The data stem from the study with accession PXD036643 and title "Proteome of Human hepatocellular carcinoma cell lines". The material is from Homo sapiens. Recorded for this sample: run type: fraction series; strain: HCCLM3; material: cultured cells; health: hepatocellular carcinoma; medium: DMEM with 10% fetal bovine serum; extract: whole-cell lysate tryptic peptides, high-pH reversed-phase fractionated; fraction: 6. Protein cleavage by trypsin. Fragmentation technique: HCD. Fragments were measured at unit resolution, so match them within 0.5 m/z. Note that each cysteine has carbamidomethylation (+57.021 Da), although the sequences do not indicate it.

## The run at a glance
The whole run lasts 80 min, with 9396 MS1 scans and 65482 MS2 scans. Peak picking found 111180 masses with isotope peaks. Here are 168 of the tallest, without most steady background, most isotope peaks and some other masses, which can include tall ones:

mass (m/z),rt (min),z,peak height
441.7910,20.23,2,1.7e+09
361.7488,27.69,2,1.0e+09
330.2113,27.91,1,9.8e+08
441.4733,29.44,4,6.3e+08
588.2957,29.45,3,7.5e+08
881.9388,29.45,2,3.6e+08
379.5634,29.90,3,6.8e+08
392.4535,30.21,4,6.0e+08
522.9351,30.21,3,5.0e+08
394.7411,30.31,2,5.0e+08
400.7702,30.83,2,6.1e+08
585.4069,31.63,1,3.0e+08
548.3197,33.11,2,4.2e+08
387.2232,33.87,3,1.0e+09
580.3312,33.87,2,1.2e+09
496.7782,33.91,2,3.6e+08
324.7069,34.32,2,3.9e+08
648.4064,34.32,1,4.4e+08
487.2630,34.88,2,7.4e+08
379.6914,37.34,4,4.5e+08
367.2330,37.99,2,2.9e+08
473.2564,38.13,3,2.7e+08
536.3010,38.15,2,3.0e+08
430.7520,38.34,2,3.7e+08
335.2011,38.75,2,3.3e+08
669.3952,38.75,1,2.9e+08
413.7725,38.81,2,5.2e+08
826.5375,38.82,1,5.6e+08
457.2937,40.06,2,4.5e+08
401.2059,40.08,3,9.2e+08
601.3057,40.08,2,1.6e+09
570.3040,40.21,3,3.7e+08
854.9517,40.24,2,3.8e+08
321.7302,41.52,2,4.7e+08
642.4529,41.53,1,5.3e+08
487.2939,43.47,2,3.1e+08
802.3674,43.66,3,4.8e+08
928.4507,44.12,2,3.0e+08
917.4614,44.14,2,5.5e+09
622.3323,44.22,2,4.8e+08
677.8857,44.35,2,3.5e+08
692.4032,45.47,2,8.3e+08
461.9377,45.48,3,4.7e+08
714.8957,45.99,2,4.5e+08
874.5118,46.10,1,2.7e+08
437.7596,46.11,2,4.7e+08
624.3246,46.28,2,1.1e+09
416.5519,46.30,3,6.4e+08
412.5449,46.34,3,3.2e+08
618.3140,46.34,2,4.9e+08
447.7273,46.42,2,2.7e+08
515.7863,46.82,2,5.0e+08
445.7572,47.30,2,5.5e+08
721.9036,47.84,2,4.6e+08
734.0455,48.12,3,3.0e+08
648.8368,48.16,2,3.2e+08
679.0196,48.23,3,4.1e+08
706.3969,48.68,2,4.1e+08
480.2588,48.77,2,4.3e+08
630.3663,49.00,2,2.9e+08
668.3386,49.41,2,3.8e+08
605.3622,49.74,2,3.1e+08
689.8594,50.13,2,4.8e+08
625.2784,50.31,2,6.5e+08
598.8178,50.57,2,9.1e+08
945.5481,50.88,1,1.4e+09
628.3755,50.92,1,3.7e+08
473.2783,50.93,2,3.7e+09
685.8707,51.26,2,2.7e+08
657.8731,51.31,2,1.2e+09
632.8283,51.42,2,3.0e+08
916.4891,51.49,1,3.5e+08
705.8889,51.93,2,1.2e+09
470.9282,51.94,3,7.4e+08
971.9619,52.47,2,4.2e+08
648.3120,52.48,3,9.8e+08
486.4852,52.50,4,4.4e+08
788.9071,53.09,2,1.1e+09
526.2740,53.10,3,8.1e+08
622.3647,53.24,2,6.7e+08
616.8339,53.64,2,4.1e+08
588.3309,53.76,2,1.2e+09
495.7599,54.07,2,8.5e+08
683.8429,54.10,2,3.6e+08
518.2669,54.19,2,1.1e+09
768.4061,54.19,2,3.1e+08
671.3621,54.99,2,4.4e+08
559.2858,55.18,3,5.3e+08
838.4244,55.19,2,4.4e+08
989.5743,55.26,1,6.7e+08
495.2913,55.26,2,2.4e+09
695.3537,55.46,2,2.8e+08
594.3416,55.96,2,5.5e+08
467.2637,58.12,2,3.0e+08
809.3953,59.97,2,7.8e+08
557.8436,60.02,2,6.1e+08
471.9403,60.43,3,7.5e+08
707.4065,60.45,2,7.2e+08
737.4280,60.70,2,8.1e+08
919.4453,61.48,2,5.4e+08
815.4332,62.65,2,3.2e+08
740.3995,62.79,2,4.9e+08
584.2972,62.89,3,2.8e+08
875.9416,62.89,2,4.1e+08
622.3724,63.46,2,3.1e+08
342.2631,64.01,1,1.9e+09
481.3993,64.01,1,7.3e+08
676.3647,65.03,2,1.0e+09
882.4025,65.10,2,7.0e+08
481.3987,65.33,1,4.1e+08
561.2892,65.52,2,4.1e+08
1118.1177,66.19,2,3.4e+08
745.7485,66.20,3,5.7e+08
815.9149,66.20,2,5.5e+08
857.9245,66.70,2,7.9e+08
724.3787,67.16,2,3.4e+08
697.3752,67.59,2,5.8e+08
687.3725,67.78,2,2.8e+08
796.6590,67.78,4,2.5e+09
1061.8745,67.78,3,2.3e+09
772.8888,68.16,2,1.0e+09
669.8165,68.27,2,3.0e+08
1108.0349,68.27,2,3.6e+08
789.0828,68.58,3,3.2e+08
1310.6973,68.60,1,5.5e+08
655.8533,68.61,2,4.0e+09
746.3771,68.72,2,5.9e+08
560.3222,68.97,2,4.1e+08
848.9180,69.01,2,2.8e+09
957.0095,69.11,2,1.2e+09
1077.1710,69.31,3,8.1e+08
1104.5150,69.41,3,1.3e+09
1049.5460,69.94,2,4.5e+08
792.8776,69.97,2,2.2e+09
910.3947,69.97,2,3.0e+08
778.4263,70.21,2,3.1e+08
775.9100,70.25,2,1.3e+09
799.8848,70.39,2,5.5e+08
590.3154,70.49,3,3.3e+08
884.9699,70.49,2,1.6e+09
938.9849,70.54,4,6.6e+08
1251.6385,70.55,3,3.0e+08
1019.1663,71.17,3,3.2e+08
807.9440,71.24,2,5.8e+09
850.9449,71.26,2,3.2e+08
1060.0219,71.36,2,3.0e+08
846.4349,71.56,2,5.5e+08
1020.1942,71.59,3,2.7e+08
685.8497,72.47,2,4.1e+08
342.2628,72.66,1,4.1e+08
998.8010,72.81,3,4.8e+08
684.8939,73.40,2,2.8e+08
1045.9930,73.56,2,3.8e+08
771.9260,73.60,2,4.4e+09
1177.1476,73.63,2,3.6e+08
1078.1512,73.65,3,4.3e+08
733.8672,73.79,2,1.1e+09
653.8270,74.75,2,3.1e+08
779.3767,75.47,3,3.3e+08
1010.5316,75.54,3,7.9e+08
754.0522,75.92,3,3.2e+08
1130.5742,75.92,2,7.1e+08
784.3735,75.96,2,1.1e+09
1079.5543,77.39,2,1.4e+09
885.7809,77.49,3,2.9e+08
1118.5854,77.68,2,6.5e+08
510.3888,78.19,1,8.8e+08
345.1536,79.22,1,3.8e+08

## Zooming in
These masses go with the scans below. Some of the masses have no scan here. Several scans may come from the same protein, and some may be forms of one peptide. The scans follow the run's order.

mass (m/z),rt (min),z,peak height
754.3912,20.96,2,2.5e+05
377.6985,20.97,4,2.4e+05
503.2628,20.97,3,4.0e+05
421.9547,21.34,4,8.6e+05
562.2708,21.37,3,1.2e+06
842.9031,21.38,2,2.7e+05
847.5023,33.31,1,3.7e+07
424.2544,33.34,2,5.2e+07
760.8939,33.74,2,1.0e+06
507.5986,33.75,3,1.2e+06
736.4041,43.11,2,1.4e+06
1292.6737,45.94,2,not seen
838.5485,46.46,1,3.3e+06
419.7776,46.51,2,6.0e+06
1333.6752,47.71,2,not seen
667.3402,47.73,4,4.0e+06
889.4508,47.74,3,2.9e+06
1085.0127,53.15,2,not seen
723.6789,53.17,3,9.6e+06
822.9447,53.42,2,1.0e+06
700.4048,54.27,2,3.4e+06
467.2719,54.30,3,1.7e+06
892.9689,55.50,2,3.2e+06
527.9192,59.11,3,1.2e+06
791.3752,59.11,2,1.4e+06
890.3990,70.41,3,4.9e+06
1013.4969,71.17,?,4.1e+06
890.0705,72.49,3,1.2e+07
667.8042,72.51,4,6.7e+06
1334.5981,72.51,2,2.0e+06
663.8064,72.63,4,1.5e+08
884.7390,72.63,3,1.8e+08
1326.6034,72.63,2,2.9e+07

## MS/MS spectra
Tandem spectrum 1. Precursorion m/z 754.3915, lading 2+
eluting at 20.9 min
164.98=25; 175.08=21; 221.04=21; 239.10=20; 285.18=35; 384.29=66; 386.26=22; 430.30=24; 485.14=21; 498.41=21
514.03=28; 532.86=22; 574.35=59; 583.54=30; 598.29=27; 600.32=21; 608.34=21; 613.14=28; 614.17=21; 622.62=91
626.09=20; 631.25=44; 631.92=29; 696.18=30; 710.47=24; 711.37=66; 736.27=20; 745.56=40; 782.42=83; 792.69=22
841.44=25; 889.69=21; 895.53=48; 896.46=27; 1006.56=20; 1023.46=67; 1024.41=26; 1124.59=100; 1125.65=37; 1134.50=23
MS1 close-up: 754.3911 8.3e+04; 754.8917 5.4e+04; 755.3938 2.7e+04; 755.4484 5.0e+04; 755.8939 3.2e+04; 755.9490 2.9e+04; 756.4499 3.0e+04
Peak assignments:
mz,ion
175.08,y(1) +R
430.30,y(4) +PTG
574.35,y(6) +GS
711.37,y(7) +H
782.42,y(8) +A
895.53,y(9) +L
1023.46,y(10) +Q
1124.59,y(11) +T
631.25,y(12) 2+ +H
384.29,b(3) +VFH
485.14,b(4) +T
1006.56,y(10)-NH3
745.56,precursor-H2O 2+
896.46,y(9) M+1
1024.41,y(10) M+1
1125.65,y(11) M+1
Matches: {"VFHTQLAHGSPTGR": "99%"}

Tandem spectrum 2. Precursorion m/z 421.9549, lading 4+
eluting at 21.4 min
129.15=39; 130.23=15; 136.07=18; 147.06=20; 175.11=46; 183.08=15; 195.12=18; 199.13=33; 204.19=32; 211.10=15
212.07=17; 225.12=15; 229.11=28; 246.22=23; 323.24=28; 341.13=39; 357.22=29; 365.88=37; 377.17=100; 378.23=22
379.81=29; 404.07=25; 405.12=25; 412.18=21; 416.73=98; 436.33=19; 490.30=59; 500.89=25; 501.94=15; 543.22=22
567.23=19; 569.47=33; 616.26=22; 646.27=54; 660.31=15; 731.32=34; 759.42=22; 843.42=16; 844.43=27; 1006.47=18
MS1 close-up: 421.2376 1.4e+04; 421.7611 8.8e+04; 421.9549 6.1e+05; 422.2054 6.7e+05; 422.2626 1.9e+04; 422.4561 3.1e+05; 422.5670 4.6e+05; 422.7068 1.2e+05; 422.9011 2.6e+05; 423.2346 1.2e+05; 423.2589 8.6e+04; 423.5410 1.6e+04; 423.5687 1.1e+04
Peak assignments:
mz,ion
147.06,y(1) +K
204.19,y(2) +G
412.18,y(4) +AH
543.22,y(5) +M
843.42,y(7) +YH
1006.47,y(8) +Y
616.26,y(10) 2+ +SH
129.15,y(1)-H2O
199.13,a(2)
323.24,b(3)-H2O or y(3)-H2O
341.13,y(3) or b(3)
136.07,imm Y
Matches: {"LLNNSHYYHMAHGK": "99%"}

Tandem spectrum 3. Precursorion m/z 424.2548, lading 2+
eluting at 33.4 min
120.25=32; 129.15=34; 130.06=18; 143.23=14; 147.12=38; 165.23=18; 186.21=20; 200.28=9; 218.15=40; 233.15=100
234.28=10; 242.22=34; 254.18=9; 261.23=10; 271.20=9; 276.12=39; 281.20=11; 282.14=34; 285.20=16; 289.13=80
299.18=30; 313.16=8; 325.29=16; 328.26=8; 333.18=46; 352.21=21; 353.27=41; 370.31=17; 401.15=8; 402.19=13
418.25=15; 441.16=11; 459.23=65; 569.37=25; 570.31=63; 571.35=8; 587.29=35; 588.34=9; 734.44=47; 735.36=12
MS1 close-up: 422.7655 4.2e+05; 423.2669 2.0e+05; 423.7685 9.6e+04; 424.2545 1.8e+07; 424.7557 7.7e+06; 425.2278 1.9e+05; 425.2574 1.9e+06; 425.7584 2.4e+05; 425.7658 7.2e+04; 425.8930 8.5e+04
Peak assignments:
mz,ion
147.12,y(1) +K
218.15,y(2) +A
289.13,y(3) +A
402.19,y(4) +I
459.23,y(5) +G
587.29,y(6) +Q
734.44,y(7) +F
261.23,b(2) +IF
129.15,y(1)-H2O
271.20,y(3)-H2O
569.37,y(6)-H2O
233.15,a(2)
418.25,a(4)
120.25,imm F
588.34,y(6) M+1
735.36,y(7) M+1
Matches: {"IFQGIAAK": "99%"}

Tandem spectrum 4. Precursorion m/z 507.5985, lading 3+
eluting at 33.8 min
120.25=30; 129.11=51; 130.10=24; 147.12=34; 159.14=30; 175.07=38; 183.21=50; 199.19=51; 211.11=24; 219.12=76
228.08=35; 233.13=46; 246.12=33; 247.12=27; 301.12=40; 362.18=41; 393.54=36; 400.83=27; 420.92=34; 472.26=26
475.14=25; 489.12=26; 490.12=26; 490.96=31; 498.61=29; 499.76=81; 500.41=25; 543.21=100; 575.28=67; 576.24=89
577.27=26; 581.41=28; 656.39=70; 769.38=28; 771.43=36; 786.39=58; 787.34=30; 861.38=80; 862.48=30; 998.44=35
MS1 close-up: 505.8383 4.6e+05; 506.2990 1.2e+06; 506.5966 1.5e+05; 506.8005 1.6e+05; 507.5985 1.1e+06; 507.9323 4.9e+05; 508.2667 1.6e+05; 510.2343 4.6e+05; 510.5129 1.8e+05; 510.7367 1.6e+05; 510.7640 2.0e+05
Peak assignments:
mz,ion
147.12,y(1) +K
362.18,y(3) +NT
475.14,y(4) +I
861.38,y(9)
998.44,y(10) +H
499.76,y(10) 2+
581.41,y(11) 2+ +Y
129.11,y(1)-H2O
219.12,a(2)
120.25,imm F
862.48,y(9) M+1
Matches: {"VFIYHGSANGINTK": "99%"}

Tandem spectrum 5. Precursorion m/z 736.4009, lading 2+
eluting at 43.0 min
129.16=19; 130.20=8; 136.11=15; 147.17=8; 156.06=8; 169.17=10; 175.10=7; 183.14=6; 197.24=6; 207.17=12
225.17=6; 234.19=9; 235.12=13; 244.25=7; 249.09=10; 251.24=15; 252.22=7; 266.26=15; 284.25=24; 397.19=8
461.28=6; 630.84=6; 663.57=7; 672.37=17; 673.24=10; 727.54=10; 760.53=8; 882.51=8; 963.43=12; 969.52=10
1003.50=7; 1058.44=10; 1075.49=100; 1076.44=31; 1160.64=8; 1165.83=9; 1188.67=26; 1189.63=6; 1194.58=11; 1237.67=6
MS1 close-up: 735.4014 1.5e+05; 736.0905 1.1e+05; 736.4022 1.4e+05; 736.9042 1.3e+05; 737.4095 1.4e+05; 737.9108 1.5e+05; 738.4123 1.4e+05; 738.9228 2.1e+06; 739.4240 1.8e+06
Peak assignments:
mz,ion
147.17,y(1) +K
284.25,y(2) +H
397.19,y(3) +L
760.53,b(7)
1075.49,b(10) +LSD
1188.67,b(11) +L
663.57,b(12) 2+ +H
266.26,y(2)-H2O
1058.44,b(10)-NH3
1160.64,a(11)
129.16,a(1) or y(1)-H2O
727.54,precursor-H2O 2+
1076.44,b(10) M+1
1189.63,b(11) M+1
Matches: {"RLANFASLSDLHK": "90%"}

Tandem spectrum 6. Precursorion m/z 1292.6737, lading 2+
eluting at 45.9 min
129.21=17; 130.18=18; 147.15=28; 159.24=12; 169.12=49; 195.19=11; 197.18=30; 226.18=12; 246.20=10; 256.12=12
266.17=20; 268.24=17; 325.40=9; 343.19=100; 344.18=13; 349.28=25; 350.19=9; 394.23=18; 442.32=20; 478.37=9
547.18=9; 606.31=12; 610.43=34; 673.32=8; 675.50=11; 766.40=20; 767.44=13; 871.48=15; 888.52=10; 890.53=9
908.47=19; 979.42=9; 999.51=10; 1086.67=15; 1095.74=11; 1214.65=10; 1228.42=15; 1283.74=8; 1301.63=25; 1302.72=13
Peak assignments:
mz,ion
147.15,y(1) +K
246.20,y(2) +V
343.19,y(3) +P
442.32,y(4) +V
610.43,y(6) +PA
226.18,b(2) +KP
394.23,b(4) +PA
675.50,b(7) +PPS
871.48,b(9) +PV
999.51,b(10) +Q
1086.67,b(11) +S
1214.65,b(12) +Q
1301.63,b(13) +S
129.21,y(1)-H2O
130.18,y(1)-NH3
159.24,imm W
1302.72,b(13) M+1
Matches: {"KPPAPPSPVQSQSPSTN[Deamidated]WSPAVPVK": "50%", "KPPAPPSPVQSQSPSTNWSPAVPVK via the M+1 peak": "45%"}

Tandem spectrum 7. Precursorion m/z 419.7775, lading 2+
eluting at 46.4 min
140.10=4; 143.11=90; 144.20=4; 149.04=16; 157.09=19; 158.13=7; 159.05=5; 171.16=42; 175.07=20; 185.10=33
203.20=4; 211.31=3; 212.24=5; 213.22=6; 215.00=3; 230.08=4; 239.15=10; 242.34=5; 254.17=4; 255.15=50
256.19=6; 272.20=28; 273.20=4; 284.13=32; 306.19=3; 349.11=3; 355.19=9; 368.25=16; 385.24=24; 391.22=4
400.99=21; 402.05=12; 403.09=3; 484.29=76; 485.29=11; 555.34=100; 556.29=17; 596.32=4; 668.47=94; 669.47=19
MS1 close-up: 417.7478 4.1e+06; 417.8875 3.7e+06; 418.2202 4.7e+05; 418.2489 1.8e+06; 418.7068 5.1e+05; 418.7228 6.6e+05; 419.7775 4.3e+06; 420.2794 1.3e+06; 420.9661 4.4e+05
Peak assignments:
mz,ion
175.07,y(1) +R
272.20,y(2) +P
385.24,y(3) +L
484.29,y(4) +V
555.34,y(5) +A
668.47,y(6) +L
171.16,b(2) +AV
284.13,b(3) +L
355.19,b(4) +A
157.09,y(1)-H2O
254.17,y(2)-H2O
255.15,y(2)-NH3
368.25,y(3)-NH3
143.11,a(2)
485.29,y(4) M+1
556.29,y(5) M+1
669.47,y(6) M+1
Matches: {"AVLAVLPR": "99%"}

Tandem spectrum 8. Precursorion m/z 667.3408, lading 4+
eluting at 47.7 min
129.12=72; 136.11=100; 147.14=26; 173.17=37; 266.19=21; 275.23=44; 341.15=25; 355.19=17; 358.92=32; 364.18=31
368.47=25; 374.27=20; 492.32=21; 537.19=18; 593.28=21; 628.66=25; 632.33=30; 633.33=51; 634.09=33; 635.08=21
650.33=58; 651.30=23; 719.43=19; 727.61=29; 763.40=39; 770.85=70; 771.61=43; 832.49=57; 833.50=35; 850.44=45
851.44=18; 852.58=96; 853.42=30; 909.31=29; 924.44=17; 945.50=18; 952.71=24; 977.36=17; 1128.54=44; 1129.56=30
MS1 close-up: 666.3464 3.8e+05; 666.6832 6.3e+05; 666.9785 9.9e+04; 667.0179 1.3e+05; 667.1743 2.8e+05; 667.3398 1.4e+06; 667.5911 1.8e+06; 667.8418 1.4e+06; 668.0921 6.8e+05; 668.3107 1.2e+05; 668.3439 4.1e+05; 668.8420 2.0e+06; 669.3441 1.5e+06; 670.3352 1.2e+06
Peak assignments:
mz,ion
147.14,y(1) +K
275.23,y(2) +K
374.27,y(3) +V
632.33,y(5) +EE
924.44,y(7) +YE
1128.54,y(9) +GF
727.61,y(12) 2+ +TSH
770.85,y(13) 2+ +S
852.58,y(14) 2+ +Y
909.31,y(15) 2+ +L
952.71,y(16) 2+ +S
364.18,b(3) +LLH
492.32,b(4) +Q
593.28,b(5) +T
650.33,b(6) +G
763.40,b(7) +L
850.44,b(8) +S
129.12,y(1)-H2O
945.50,b(9)-H2O
633.33,y(10) 2+ or b(6)-NH3
136.11,imm Y
651.30,b(6) M+1
851.44,b(8) M+1
1129.56,y(9) M+1
Matches: {"LLHQTGLSLYSTSHGFYEEEVKK": "99%"}

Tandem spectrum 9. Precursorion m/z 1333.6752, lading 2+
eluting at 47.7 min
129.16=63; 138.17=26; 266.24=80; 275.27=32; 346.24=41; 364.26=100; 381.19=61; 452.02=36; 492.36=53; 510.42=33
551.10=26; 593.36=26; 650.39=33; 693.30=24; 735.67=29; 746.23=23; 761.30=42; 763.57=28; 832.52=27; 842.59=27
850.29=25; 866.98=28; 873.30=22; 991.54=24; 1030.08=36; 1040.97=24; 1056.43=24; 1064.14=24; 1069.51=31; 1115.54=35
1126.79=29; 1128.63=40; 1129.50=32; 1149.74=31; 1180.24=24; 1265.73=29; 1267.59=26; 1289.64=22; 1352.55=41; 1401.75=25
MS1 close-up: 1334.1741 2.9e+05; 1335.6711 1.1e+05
The same neutral mass as scan 8, in a different charge state and at about the same time. Recurring here: that scan's b(3), b(4), b(5), b(6), b(7), y(2) and y(9).
Peak assignments:
mz,ion
275.27,y(2) +KK
1128.63,y(9)
1265.73,y(10) +H
1352.55,y(11) +S
364.26,b(3) +LLH
492.36,b(4) +Q
593.36,b(5) +T
650.39,b(6) +G
763.57,b(7) +L
1126.79,b(10) +SLY
1401.75,b(13) +STS
129.16,y(1)-H2O
346.24,b(3)-H2O
832.52,b(8)-H2O
1129.50,y(9) M+1
Matches: {"LLHQTGLSLYSTSHGFYEEEVKK": "99%"}

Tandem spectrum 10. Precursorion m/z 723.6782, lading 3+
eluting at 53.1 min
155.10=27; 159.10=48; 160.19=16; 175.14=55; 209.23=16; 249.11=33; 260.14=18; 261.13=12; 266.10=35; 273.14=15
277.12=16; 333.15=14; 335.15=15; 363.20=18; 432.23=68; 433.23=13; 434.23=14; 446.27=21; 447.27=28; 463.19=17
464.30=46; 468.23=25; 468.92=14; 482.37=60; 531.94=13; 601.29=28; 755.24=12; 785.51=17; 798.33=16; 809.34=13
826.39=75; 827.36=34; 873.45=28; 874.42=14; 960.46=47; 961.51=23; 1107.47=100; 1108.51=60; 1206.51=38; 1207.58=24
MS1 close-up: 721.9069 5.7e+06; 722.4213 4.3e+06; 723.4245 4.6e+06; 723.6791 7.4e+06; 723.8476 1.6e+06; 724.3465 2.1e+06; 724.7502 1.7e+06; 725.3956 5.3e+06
Peak assignments:
mz,ion
175.14,y(1) +R
432.23,y(4) +AAD
873.45,y(9)
960.46,y(10) +S
1107.47,y(11) +F
1206.51,y(12) +V
266.10,b(2) +HQ
601.29,b(5) +GFM
826.39,b(8) +PGA
482.37,b(9) 2+ +H
531.94,b(10) 2+ +V
273.14,y(2)-NH3
249.11,b(2)-NH3
809.34,b(8)-NH3
755.24,b(15) 2+ or b(7)
798.33,y(8)-H2O or a(8)
433.23,y(4) M+1
827.36,b(8) M+1
874.42,y(9) M+1
961.51,y(10) M+1
1108.51,y(11) M+1
1207.58,y(12) M+1
Matches: {"HQGFMPGAHVFSGGVLDAADR": "99%"}

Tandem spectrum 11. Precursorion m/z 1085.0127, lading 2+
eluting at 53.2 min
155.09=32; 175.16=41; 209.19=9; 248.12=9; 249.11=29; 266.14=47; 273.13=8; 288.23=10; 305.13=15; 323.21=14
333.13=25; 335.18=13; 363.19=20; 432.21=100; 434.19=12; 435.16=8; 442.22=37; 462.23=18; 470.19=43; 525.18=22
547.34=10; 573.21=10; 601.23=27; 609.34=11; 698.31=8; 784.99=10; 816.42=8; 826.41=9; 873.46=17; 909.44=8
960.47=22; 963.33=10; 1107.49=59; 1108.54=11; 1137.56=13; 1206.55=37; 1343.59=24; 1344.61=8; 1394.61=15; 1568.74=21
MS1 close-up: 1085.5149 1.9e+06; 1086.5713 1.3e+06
The same neutral mass as scan 10, in a different charge state and at about the same time. Recurring here: scan 10's b(5), b(8), y(1), y(4), y(9), y(10), y(11) and y(12).
Peak assignments:
mz,ion
175.16,y(1) +R
432.21,y(4) +AAD
547.34,y(5) +D
816.42,y(8) +GVL
873.46,y(9) +G
960.47,y(10) +S
1107.49,y(11) +F
1206.55,y(12) +V
1343.59,y(13) +H
1568.74,y(16) +PGA
784.99,y(16) 2+
266.14,b(2) +HQ
323.21,b(3) +G
470.19,b(4) +F
601.23,b(5) +M
698.31,b(6) +P
826.41,b(8) +GA
963.33,b(9) +H
273.13,y(2)-NH3
248.12,b(2)-H2O
249.11,b(2)-NH3
305.13,b(3)-H2O
442.22,a(4)
573.21,a(5)
1108.54,y(11) M+1
1344.61,y(13) M+1
Matches: {"HQGFMPGAHVFSGGVLDAADR": "99%"}

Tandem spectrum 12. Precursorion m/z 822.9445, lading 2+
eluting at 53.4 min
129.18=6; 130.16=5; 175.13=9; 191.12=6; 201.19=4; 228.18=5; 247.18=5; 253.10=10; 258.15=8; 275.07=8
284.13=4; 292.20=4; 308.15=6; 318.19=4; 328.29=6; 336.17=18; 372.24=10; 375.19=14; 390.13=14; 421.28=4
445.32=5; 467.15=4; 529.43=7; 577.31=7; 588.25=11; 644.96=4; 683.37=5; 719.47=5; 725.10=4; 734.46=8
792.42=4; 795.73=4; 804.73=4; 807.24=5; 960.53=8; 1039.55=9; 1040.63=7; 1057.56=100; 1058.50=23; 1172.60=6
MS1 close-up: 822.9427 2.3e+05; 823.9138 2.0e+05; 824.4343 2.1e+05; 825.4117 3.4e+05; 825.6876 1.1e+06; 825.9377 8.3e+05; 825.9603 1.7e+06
Peak assignments:
mz,ion
175.13,y(1) +R
375.19,y(3) +LS
960.53,y(8)
1057.56,y(9) +P
529.43,y(9) 2+
1172.60,y(10) +D
336.17,b(3) +VVH
588.25,b(5) +HD
1039.55,y(9)-H2O
318.19,b(3)-H2O
308.15,a(3)
445.32,a(4)
1058.50,y(9) M+1
Matches: {"VVHHDPPLLFDLSR": "90%"}

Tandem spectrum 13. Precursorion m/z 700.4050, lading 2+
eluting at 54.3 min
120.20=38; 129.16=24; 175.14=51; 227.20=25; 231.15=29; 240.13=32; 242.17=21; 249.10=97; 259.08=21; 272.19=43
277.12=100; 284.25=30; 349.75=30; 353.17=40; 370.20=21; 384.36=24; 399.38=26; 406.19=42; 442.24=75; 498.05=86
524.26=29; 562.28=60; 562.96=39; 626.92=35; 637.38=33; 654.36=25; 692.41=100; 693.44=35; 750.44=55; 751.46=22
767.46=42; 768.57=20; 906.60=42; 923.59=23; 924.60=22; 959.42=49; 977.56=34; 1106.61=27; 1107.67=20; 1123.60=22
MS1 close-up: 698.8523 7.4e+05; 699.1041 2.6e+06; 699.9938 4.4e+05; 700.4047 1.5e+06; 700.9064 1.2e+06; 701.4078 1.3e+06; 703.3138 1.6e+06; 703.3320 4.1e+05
Peak assignments:
mz,ion
175.14,y(1) +R
272.19,y(2) +P
654.36,y(5) +LLR
767.46,y(6) +L
384.36,y(6) 2+
923.59,y(8) +GV
498.05,y(9) 2+ +A
1123.60,y(10) +E
562.28,y(10) 2+
626.92,y(11) 2+ +E
277.12,b(2) +FE
406.19,b(3) +E
524.26,y(4)-NH3
1106.61,y(10)-NH3
259.08,b(2)-H2O
249.10,a(2)
768.57,y(6) M+1
1107.67,y(10)-NH3 M+1
Matches: {"FEEAGVLLLRPR": "99%"}

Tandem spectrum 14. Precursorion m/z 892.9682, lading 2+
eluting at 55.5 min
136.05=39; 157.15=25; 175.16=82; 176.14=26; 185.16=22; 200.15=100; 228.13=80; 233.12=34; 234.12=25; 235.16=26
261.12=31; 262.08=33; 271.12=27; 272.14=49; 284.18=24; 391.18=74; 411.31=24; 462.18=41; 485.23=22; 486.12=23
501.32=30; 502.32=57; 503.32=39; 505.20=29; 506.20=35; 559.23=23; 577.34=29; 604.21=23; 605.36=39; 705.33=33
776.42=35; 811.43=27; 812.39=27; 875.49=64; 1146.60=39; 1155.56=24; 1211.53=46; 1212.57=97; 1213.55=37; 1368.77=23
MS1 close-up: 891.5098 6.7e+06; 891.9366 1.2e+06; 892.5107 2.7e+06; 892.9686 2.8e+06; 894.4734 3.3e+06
Peak assignments:
mz,ion
284.18,y(2) +HK
577.34,y(11) 2+
228.13,b(2) +NI
391.18,b(3) +Y
462.18,b(4) +A
200.15,a(2)
604.21,a(6)
136.05,imm Y
Matches: {"NIYAIGDVVAGPM[Oxidation]LAHK": "45%"}

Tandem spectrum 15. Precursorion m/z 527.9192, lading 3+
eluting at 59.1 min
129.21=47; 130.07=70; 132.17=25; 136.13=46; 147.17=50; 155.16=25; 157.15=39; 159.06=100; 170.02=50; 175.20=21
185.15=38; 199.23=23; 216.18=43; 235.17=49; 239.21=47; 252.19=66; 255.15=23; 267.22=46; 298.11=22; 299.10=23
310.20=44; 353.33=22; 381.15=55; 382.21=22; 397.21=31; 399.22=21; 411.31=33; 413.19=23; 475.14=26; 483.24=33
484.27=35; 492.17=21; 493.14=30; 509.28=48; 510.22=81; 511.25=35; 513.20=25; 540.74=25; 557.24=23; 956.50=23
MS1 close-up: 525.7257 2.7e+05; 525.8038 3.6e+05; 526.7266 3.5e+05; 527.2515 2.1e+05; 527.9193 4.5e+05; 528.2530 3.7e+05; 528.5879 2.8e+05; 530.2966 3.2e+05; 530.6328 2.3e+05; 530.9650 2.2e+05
Peak assignments:
mz,ion
147.17,y(1) +K
310.20,y(2) +Y
411.31,y(6) 2+
540.74,y(9) 2+ +GTT
381.15,b(6) 2+
298.11,b(2)-H2O
136.13,imm Y
159.06,imm W
Matches: {"WEWGTTHNFLYK": "90%"}

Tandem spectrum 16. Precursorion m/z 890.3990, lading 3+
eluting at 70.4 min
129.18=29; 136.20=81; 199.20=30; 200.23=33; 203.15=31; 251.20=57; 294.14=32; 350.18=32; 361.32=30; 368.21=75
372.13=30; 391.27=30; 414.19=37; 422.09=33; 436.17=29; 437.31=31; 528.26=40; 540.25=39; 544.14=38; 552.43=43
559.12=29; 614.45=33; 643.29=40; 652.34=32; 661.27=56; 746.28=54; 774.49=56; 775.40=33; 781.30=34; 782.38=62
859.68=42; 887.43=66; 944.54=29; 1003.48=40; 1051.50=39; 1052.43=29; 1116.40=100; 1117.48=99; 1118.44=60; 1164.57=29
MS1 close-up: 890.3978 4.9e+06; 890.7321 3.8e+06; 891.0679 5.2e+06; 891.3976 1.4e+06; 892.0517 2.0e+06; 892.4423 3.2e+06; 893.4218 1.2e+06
Peak assignments:
mz,ion
391.27,y(3) +LMK
528.26,y(4) +H
1051.50,y(8)
1164.57,y(9) +I
944.54,y(15) 2+
368.21,b(3) +MVH
540.25,b(5) +N[Deamidated]G
782.38,b(7) +IE
559.12,b(10) 2+ +YGD
129.18,y(1)-H2O
350.18,b(3)-H2O
203.15,a(2)
136.20,imm Y
1052.43,y(8) M+1
Matches: {"MVHN[Deamidated]GIEYGDM[Oxidation]QLICEAYHLMK": "85%"}

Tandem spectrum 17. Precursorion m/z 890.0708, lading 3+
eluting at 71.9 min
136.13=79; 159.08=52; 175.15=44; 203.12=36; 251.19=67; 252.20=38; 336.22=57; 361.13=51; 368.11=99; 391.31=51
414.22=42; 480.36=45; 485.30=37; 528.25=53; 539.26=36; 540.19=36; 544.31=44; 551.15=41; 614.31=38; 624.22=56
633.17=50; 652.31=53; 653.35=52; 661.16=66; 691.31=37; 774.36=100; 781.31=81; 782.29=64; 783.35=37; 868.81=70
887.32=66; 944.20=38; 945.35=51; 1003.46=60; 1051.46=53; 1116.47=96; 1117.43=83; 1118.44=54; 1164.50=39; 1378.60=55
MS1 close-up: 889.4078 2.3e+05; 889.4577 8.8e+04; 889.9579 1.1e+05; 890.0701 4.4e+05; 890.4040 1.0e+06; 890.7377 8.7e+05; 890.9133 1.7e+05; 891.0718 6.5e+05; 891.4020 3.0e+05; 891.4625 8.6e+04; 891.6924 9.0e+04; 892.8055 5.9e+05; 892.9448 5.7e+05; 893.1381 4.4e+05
Compared with scan 16, this peptide measures about 0.98 Da lighter. Shared peaks include scan 16's b(3), y(3), y(4), y(8) and y(9).
Peak assignments:
mz,ion
391.31,y(3) +LMK
528.25,y(4) +H
691.31,y(5) +Y
1051.46,y(8) +CEA
1164.50,y(9) +I
368.11,b(3) +MVH
539.26,b(5) +NG
652.31,b(6) +I
781.31,b(7) +E
1116.47,b(10) +YGD
203.12,a(2)
136.13,imm Y
1117.43,b(10) M+1
Matches: {"MVHNGIEYGDM[Oxidation]QLICEAYHLMK": "99%"}

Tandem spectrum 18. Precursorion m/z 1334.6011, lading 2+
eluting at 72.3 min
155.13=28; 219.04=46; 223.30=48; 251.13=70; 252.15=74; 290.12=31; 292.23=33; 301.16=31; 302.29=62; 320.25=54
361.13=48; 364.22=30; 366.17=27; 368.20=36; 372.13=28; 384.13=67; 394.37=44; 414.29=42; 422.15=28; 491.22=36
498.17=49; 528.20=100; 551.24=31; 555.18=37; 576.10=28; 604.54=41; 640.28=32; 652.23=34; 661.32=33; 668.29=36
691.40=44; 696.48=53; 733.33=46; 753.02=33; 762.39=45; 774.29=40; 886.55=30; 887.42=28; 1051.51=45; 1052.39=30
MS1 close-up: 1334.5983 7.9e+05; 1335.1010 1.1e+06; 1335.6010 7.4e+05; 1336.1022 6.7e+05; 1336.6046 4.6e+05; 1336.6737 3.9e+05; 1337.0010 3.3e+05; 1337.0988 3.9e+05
Same neutral mass as scan 17, in a different charge state and at about the same time. A modification may sit on another residue here, which would move the fragments between the two sites. Shared peaks include scan 17's y(4), y(5) and y(8).
Peak assignments:
mz,ion
528.20,y(4)
691.40,y(5) +Y
762.39,y(6) +A
1051.51,y(8) +CE
384.13,b(3) +M[Oxidation]VH
498.17,b(4) +N
555.18,b(5) +G
668.29,b(6) +I
366.17,b(3)-H2O
219.04,a(2)
640.28,a(6)
1052.39,y(8) M+1
Matches: {"M[Oxidation]VHNGIEYGDMQLICEAYHLMK": "90%"}

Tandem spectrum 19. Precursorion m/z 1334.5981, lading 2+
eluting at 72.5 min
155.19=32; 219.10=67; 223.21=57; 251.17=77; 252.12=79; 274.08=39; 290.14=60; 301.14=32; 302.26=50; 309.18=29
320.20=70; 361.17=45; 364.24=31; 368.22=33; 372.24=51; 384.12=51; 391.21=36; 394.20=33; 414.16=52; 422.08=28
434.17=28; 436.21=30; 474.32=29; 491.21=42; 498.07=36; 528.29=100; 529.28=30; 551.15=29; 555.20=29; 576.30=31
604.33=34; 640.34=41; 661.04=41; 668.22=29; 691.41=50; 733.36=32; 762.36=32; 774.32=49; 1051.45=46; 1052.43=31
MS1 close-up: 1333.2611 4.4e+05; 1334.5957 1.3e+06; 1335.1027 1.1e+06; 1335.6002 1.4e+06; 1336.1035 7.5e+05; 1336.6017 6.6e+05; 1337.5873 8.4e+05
The same precursor as scan 18 and at about the same time. Recurring here: that scan's b(3), b(4), b(5), b(6), y(4), y(5), y(6) and y(8).
Peak assignments:
mz,ion
391.21,y(3) +LMK
528.29,y(4) +H
691.41,y(5) +Y
762.36,y(6) +A
1051.45,y(8) +CE
384.12,b(3) +M[Oxidation]VH
498.07,b(4) +N
555.20,b(5) +G
668.22,b(6) +I
219.10,a(2)
640.34,a(6)
529.28,y(4) M+1
1052.43,y(8) M+1
Matches: {"M[Oxidation]VHNGIEYGDMQLICEAYHLMK": "90%"}

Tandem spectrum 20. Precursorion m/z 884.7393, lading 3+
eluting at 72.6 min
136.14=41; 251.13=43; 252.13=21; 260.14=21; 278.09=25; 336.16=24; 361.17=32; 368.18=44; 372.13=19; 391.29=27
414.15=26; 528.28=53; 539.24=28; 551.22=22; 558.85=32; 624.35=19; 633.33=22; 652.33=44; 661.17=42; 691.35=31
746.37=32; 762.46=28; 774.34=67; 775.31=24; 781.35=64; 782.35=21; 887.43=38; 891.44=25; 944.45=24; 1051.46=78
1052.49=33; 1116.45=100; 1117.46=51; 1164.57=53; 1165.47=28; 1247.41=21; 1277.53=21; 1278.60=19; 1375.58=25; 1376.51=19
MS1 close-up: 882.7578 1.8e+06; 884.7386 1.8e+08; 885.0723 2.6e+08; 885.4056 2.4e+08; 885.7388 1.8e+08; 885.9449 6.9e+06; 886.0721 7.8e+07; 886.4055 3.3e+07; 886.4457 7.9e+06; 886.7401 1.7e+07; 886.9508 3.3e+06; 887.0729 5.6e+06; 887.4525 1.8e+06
Relative to scan 19, the neutral mass is about 15.99 Da lighter. Recurring here: that scan's y(4), y(5), y(6) and y(8). Shifted by that mass: scan 19's b(3) to 368.18, b(5) to 539.24, b(6) to 652.33.
Peak assignments:
mz,ion
278.09,y(2) +MK
528.28,y(4) +HL
691.35,y(5) +Y
762.46,y(6) +A
891.44,y(7) +E
1051.46,y(8) +C
1164.57,y(9) +I
1277.53,y(10) +L
551.22,y(13) 3+ +DMQ
368.18,b(3) +MVH
539.24,b(5) +NG
652.33,b(6) +I
781.35,b(7) +E
944.45,b(8) +Y
1116.45,b(10) +GD
558.85,b(10) 2+
1247.41,b(11) +M
1375.58,b(12) +Q
260.14,y(2)-H2O
391.29,y(3) or b(7) 2+
624.35,b(11) 2+ or a(6)
136.14,imm Y
782.35,b(7) M+1
1052.49,y(8) M+1
1117.46,b(10) M+1
1165.47,y(9) M+1
1278.60,y(10) M+1
1376.51,b(12) M+1
Matches: {"MVHNGIEYGDMQLICEAYHLMK": "99%"}

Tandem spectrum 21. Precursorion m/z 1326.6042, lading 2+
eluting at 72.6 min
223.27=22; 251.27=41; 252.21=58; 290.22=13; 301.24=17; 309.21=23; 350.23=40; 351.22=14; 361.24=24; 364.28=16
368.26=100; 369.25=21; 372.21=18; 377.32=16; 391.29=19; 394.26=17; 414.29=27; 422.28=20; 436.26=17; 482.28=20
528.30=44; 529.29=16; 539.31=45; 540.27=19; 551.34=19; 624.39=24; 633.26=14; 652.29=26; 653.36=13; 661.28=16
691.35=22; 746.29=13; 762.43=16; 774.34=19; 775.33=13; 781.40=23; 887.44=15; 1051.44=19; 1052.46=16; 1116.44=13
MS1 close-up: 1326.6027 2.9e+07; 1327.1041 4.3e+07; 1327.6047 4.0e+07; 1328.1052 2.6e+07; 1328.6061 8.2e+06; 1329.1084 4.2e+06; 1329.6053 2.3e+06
Same neutral mass as scan 20, in a different charge state and at about the same time. The peaks in common include scan 20's b(5), b(6), b(7), b(10), y(4), y(5), y(6) and y(8).
Peak assignments:
mz,ion
391.29,y(3) +LMK
528.30,y(4) +H
691.35,y(5) +Y
762.43,y(6) +A
1051.44,y(8) +CE
368.26,b(3) +MVH
482.28,b(4) +N
539.31,b(5) +G
652.29,b(6) +I
781.40,b(7) +E
1116.44,b(10) +YGD
350.23,b(3)-H2O
624.39,a(6)
369.25,b(3) M+1
529.29,y(4) M+1
540.27,b(5) M+1
653.36,b(6) M+1
1052.46,y(8) M+1
Matches: {"MVHNGIEYGDMQLICEAYHLMK": "99%"}

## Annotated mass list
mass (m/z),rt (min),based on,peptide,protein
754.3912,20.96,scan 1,VFHTQLAHGSPTGR,GIPC1
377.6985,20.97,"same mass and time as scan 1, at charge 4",VFHTQLAHGSPTGR,GIPC1
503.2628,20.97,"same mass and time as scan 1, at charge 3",VFHTQLAHGSPTGR,GIPC1
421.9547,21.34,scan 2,LLNNSHYYHMAHGK,DLD
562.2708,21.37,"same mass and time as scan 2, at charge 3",LLNNSHYYHMAHGK,DLD
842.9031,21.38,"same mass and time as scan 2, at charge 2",LLNNSHYYHMAHGK,DLD
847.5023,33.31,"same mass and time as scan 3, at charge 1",IFQGIAAK,PGD
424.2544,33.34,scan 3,IFQGIAAK,PGD
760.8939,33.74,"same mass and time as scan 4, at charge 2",VFIYHGSANGINTK,ITGA6
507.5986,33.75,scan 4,VFIYHGSANGINTK,ITGA6
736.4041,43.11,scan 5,RLANFASLSDLHK,NUDT19
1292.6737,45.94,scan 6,KPPAPPSPVQSQSPSTN[Deamidated]WSPAVPVK (modification uncertain),SRRM1
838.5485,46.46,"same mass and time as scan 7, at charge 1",AVLAVLPR,EBNA1BP2
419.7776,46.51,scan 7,AVLAVLPR,EBNA1BP2
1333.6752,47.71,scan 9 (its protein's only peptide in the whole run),LLHQTGLSLYSTSHGFYEEEVKK,ECHDC1 (rests on one peptide)
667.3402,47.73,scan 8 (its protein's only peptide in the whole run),LLHQTGLSLYSTSHGFYEEEVKK,ECHDC1 (rests on one peptide)
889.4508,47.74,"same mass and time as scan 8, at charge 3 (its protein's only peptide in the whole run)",LLHQTGLSLYSTSHGFYEEEVKK,ECHDC1 (rests on one peptide)
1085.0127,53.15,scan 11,HQGFMPGAHVFSGGVLDAADR,NUDT19
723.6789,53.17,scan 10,HQGFMPGAHVFSGGVLDAADR,NUDT19
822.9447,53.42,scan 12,VVHHDPPLLFDLSR,ARSL
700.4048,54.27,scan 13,FEEAGVLLLRPR,NUDT19
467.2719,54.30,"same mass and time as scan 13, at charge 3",FEEAGVLLLRPR,NUDT19
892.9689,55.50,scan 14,NIYAIGDVVAGPM[Oxidation]LAHK (only a guess),"DLD, if the peptide is right"
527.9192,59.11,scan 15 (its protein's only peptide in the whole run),WEWGTTHNFLYK,PLA2G4C (rests on one peptide)
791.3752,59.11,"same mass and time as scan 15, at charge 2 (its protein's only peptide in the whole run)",WEWGTTHNFLYK,PLA2G4C (rests on one peptide)
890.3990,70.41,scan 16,MVHN[Deamidated]GIEYGDM[Oxidation]QLICEAYHLMK,PGD
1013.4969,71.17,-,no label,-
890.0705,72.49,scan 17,MVHNGIEYGDM[Oxidation]QLICEAYHLMK,PGD
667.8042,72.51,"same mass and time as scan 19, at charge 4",M[Oxidation]VHNGIEYGDMQLICEAYHLMK,PGD
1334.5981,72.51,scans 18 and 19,M[Oxidation]VHNGIEYGDMQLICEAYHLMK,PGD
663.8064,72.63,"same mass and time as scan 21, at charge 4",MVHNGIEYGDMQLICEAYHLMK,PGD
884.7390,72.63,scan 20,MVHNGIEYGDMQLICEAYHLMK,PGD
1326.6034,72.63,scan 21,MVHNGIEYGDMQLICEAYHLMK,PGD

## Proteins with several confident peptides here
- Scans 3, 16, 17, 18, 19, 20 and 21: 2 peptides of 6-phosphogluconate dehydrogenase, decarboxylating (PGD, P52209). These scans cover residues 156-163 and 185-206 of its 483 residues.
- Scans 5, 10, 11 and 13: 3 peptides of Acyl-coenzyme A diphosphatase NUDT19 (NUDT19, A8MXV4). These scans cover residues 52-72, 133-144 and 266-278 of its 375 residues.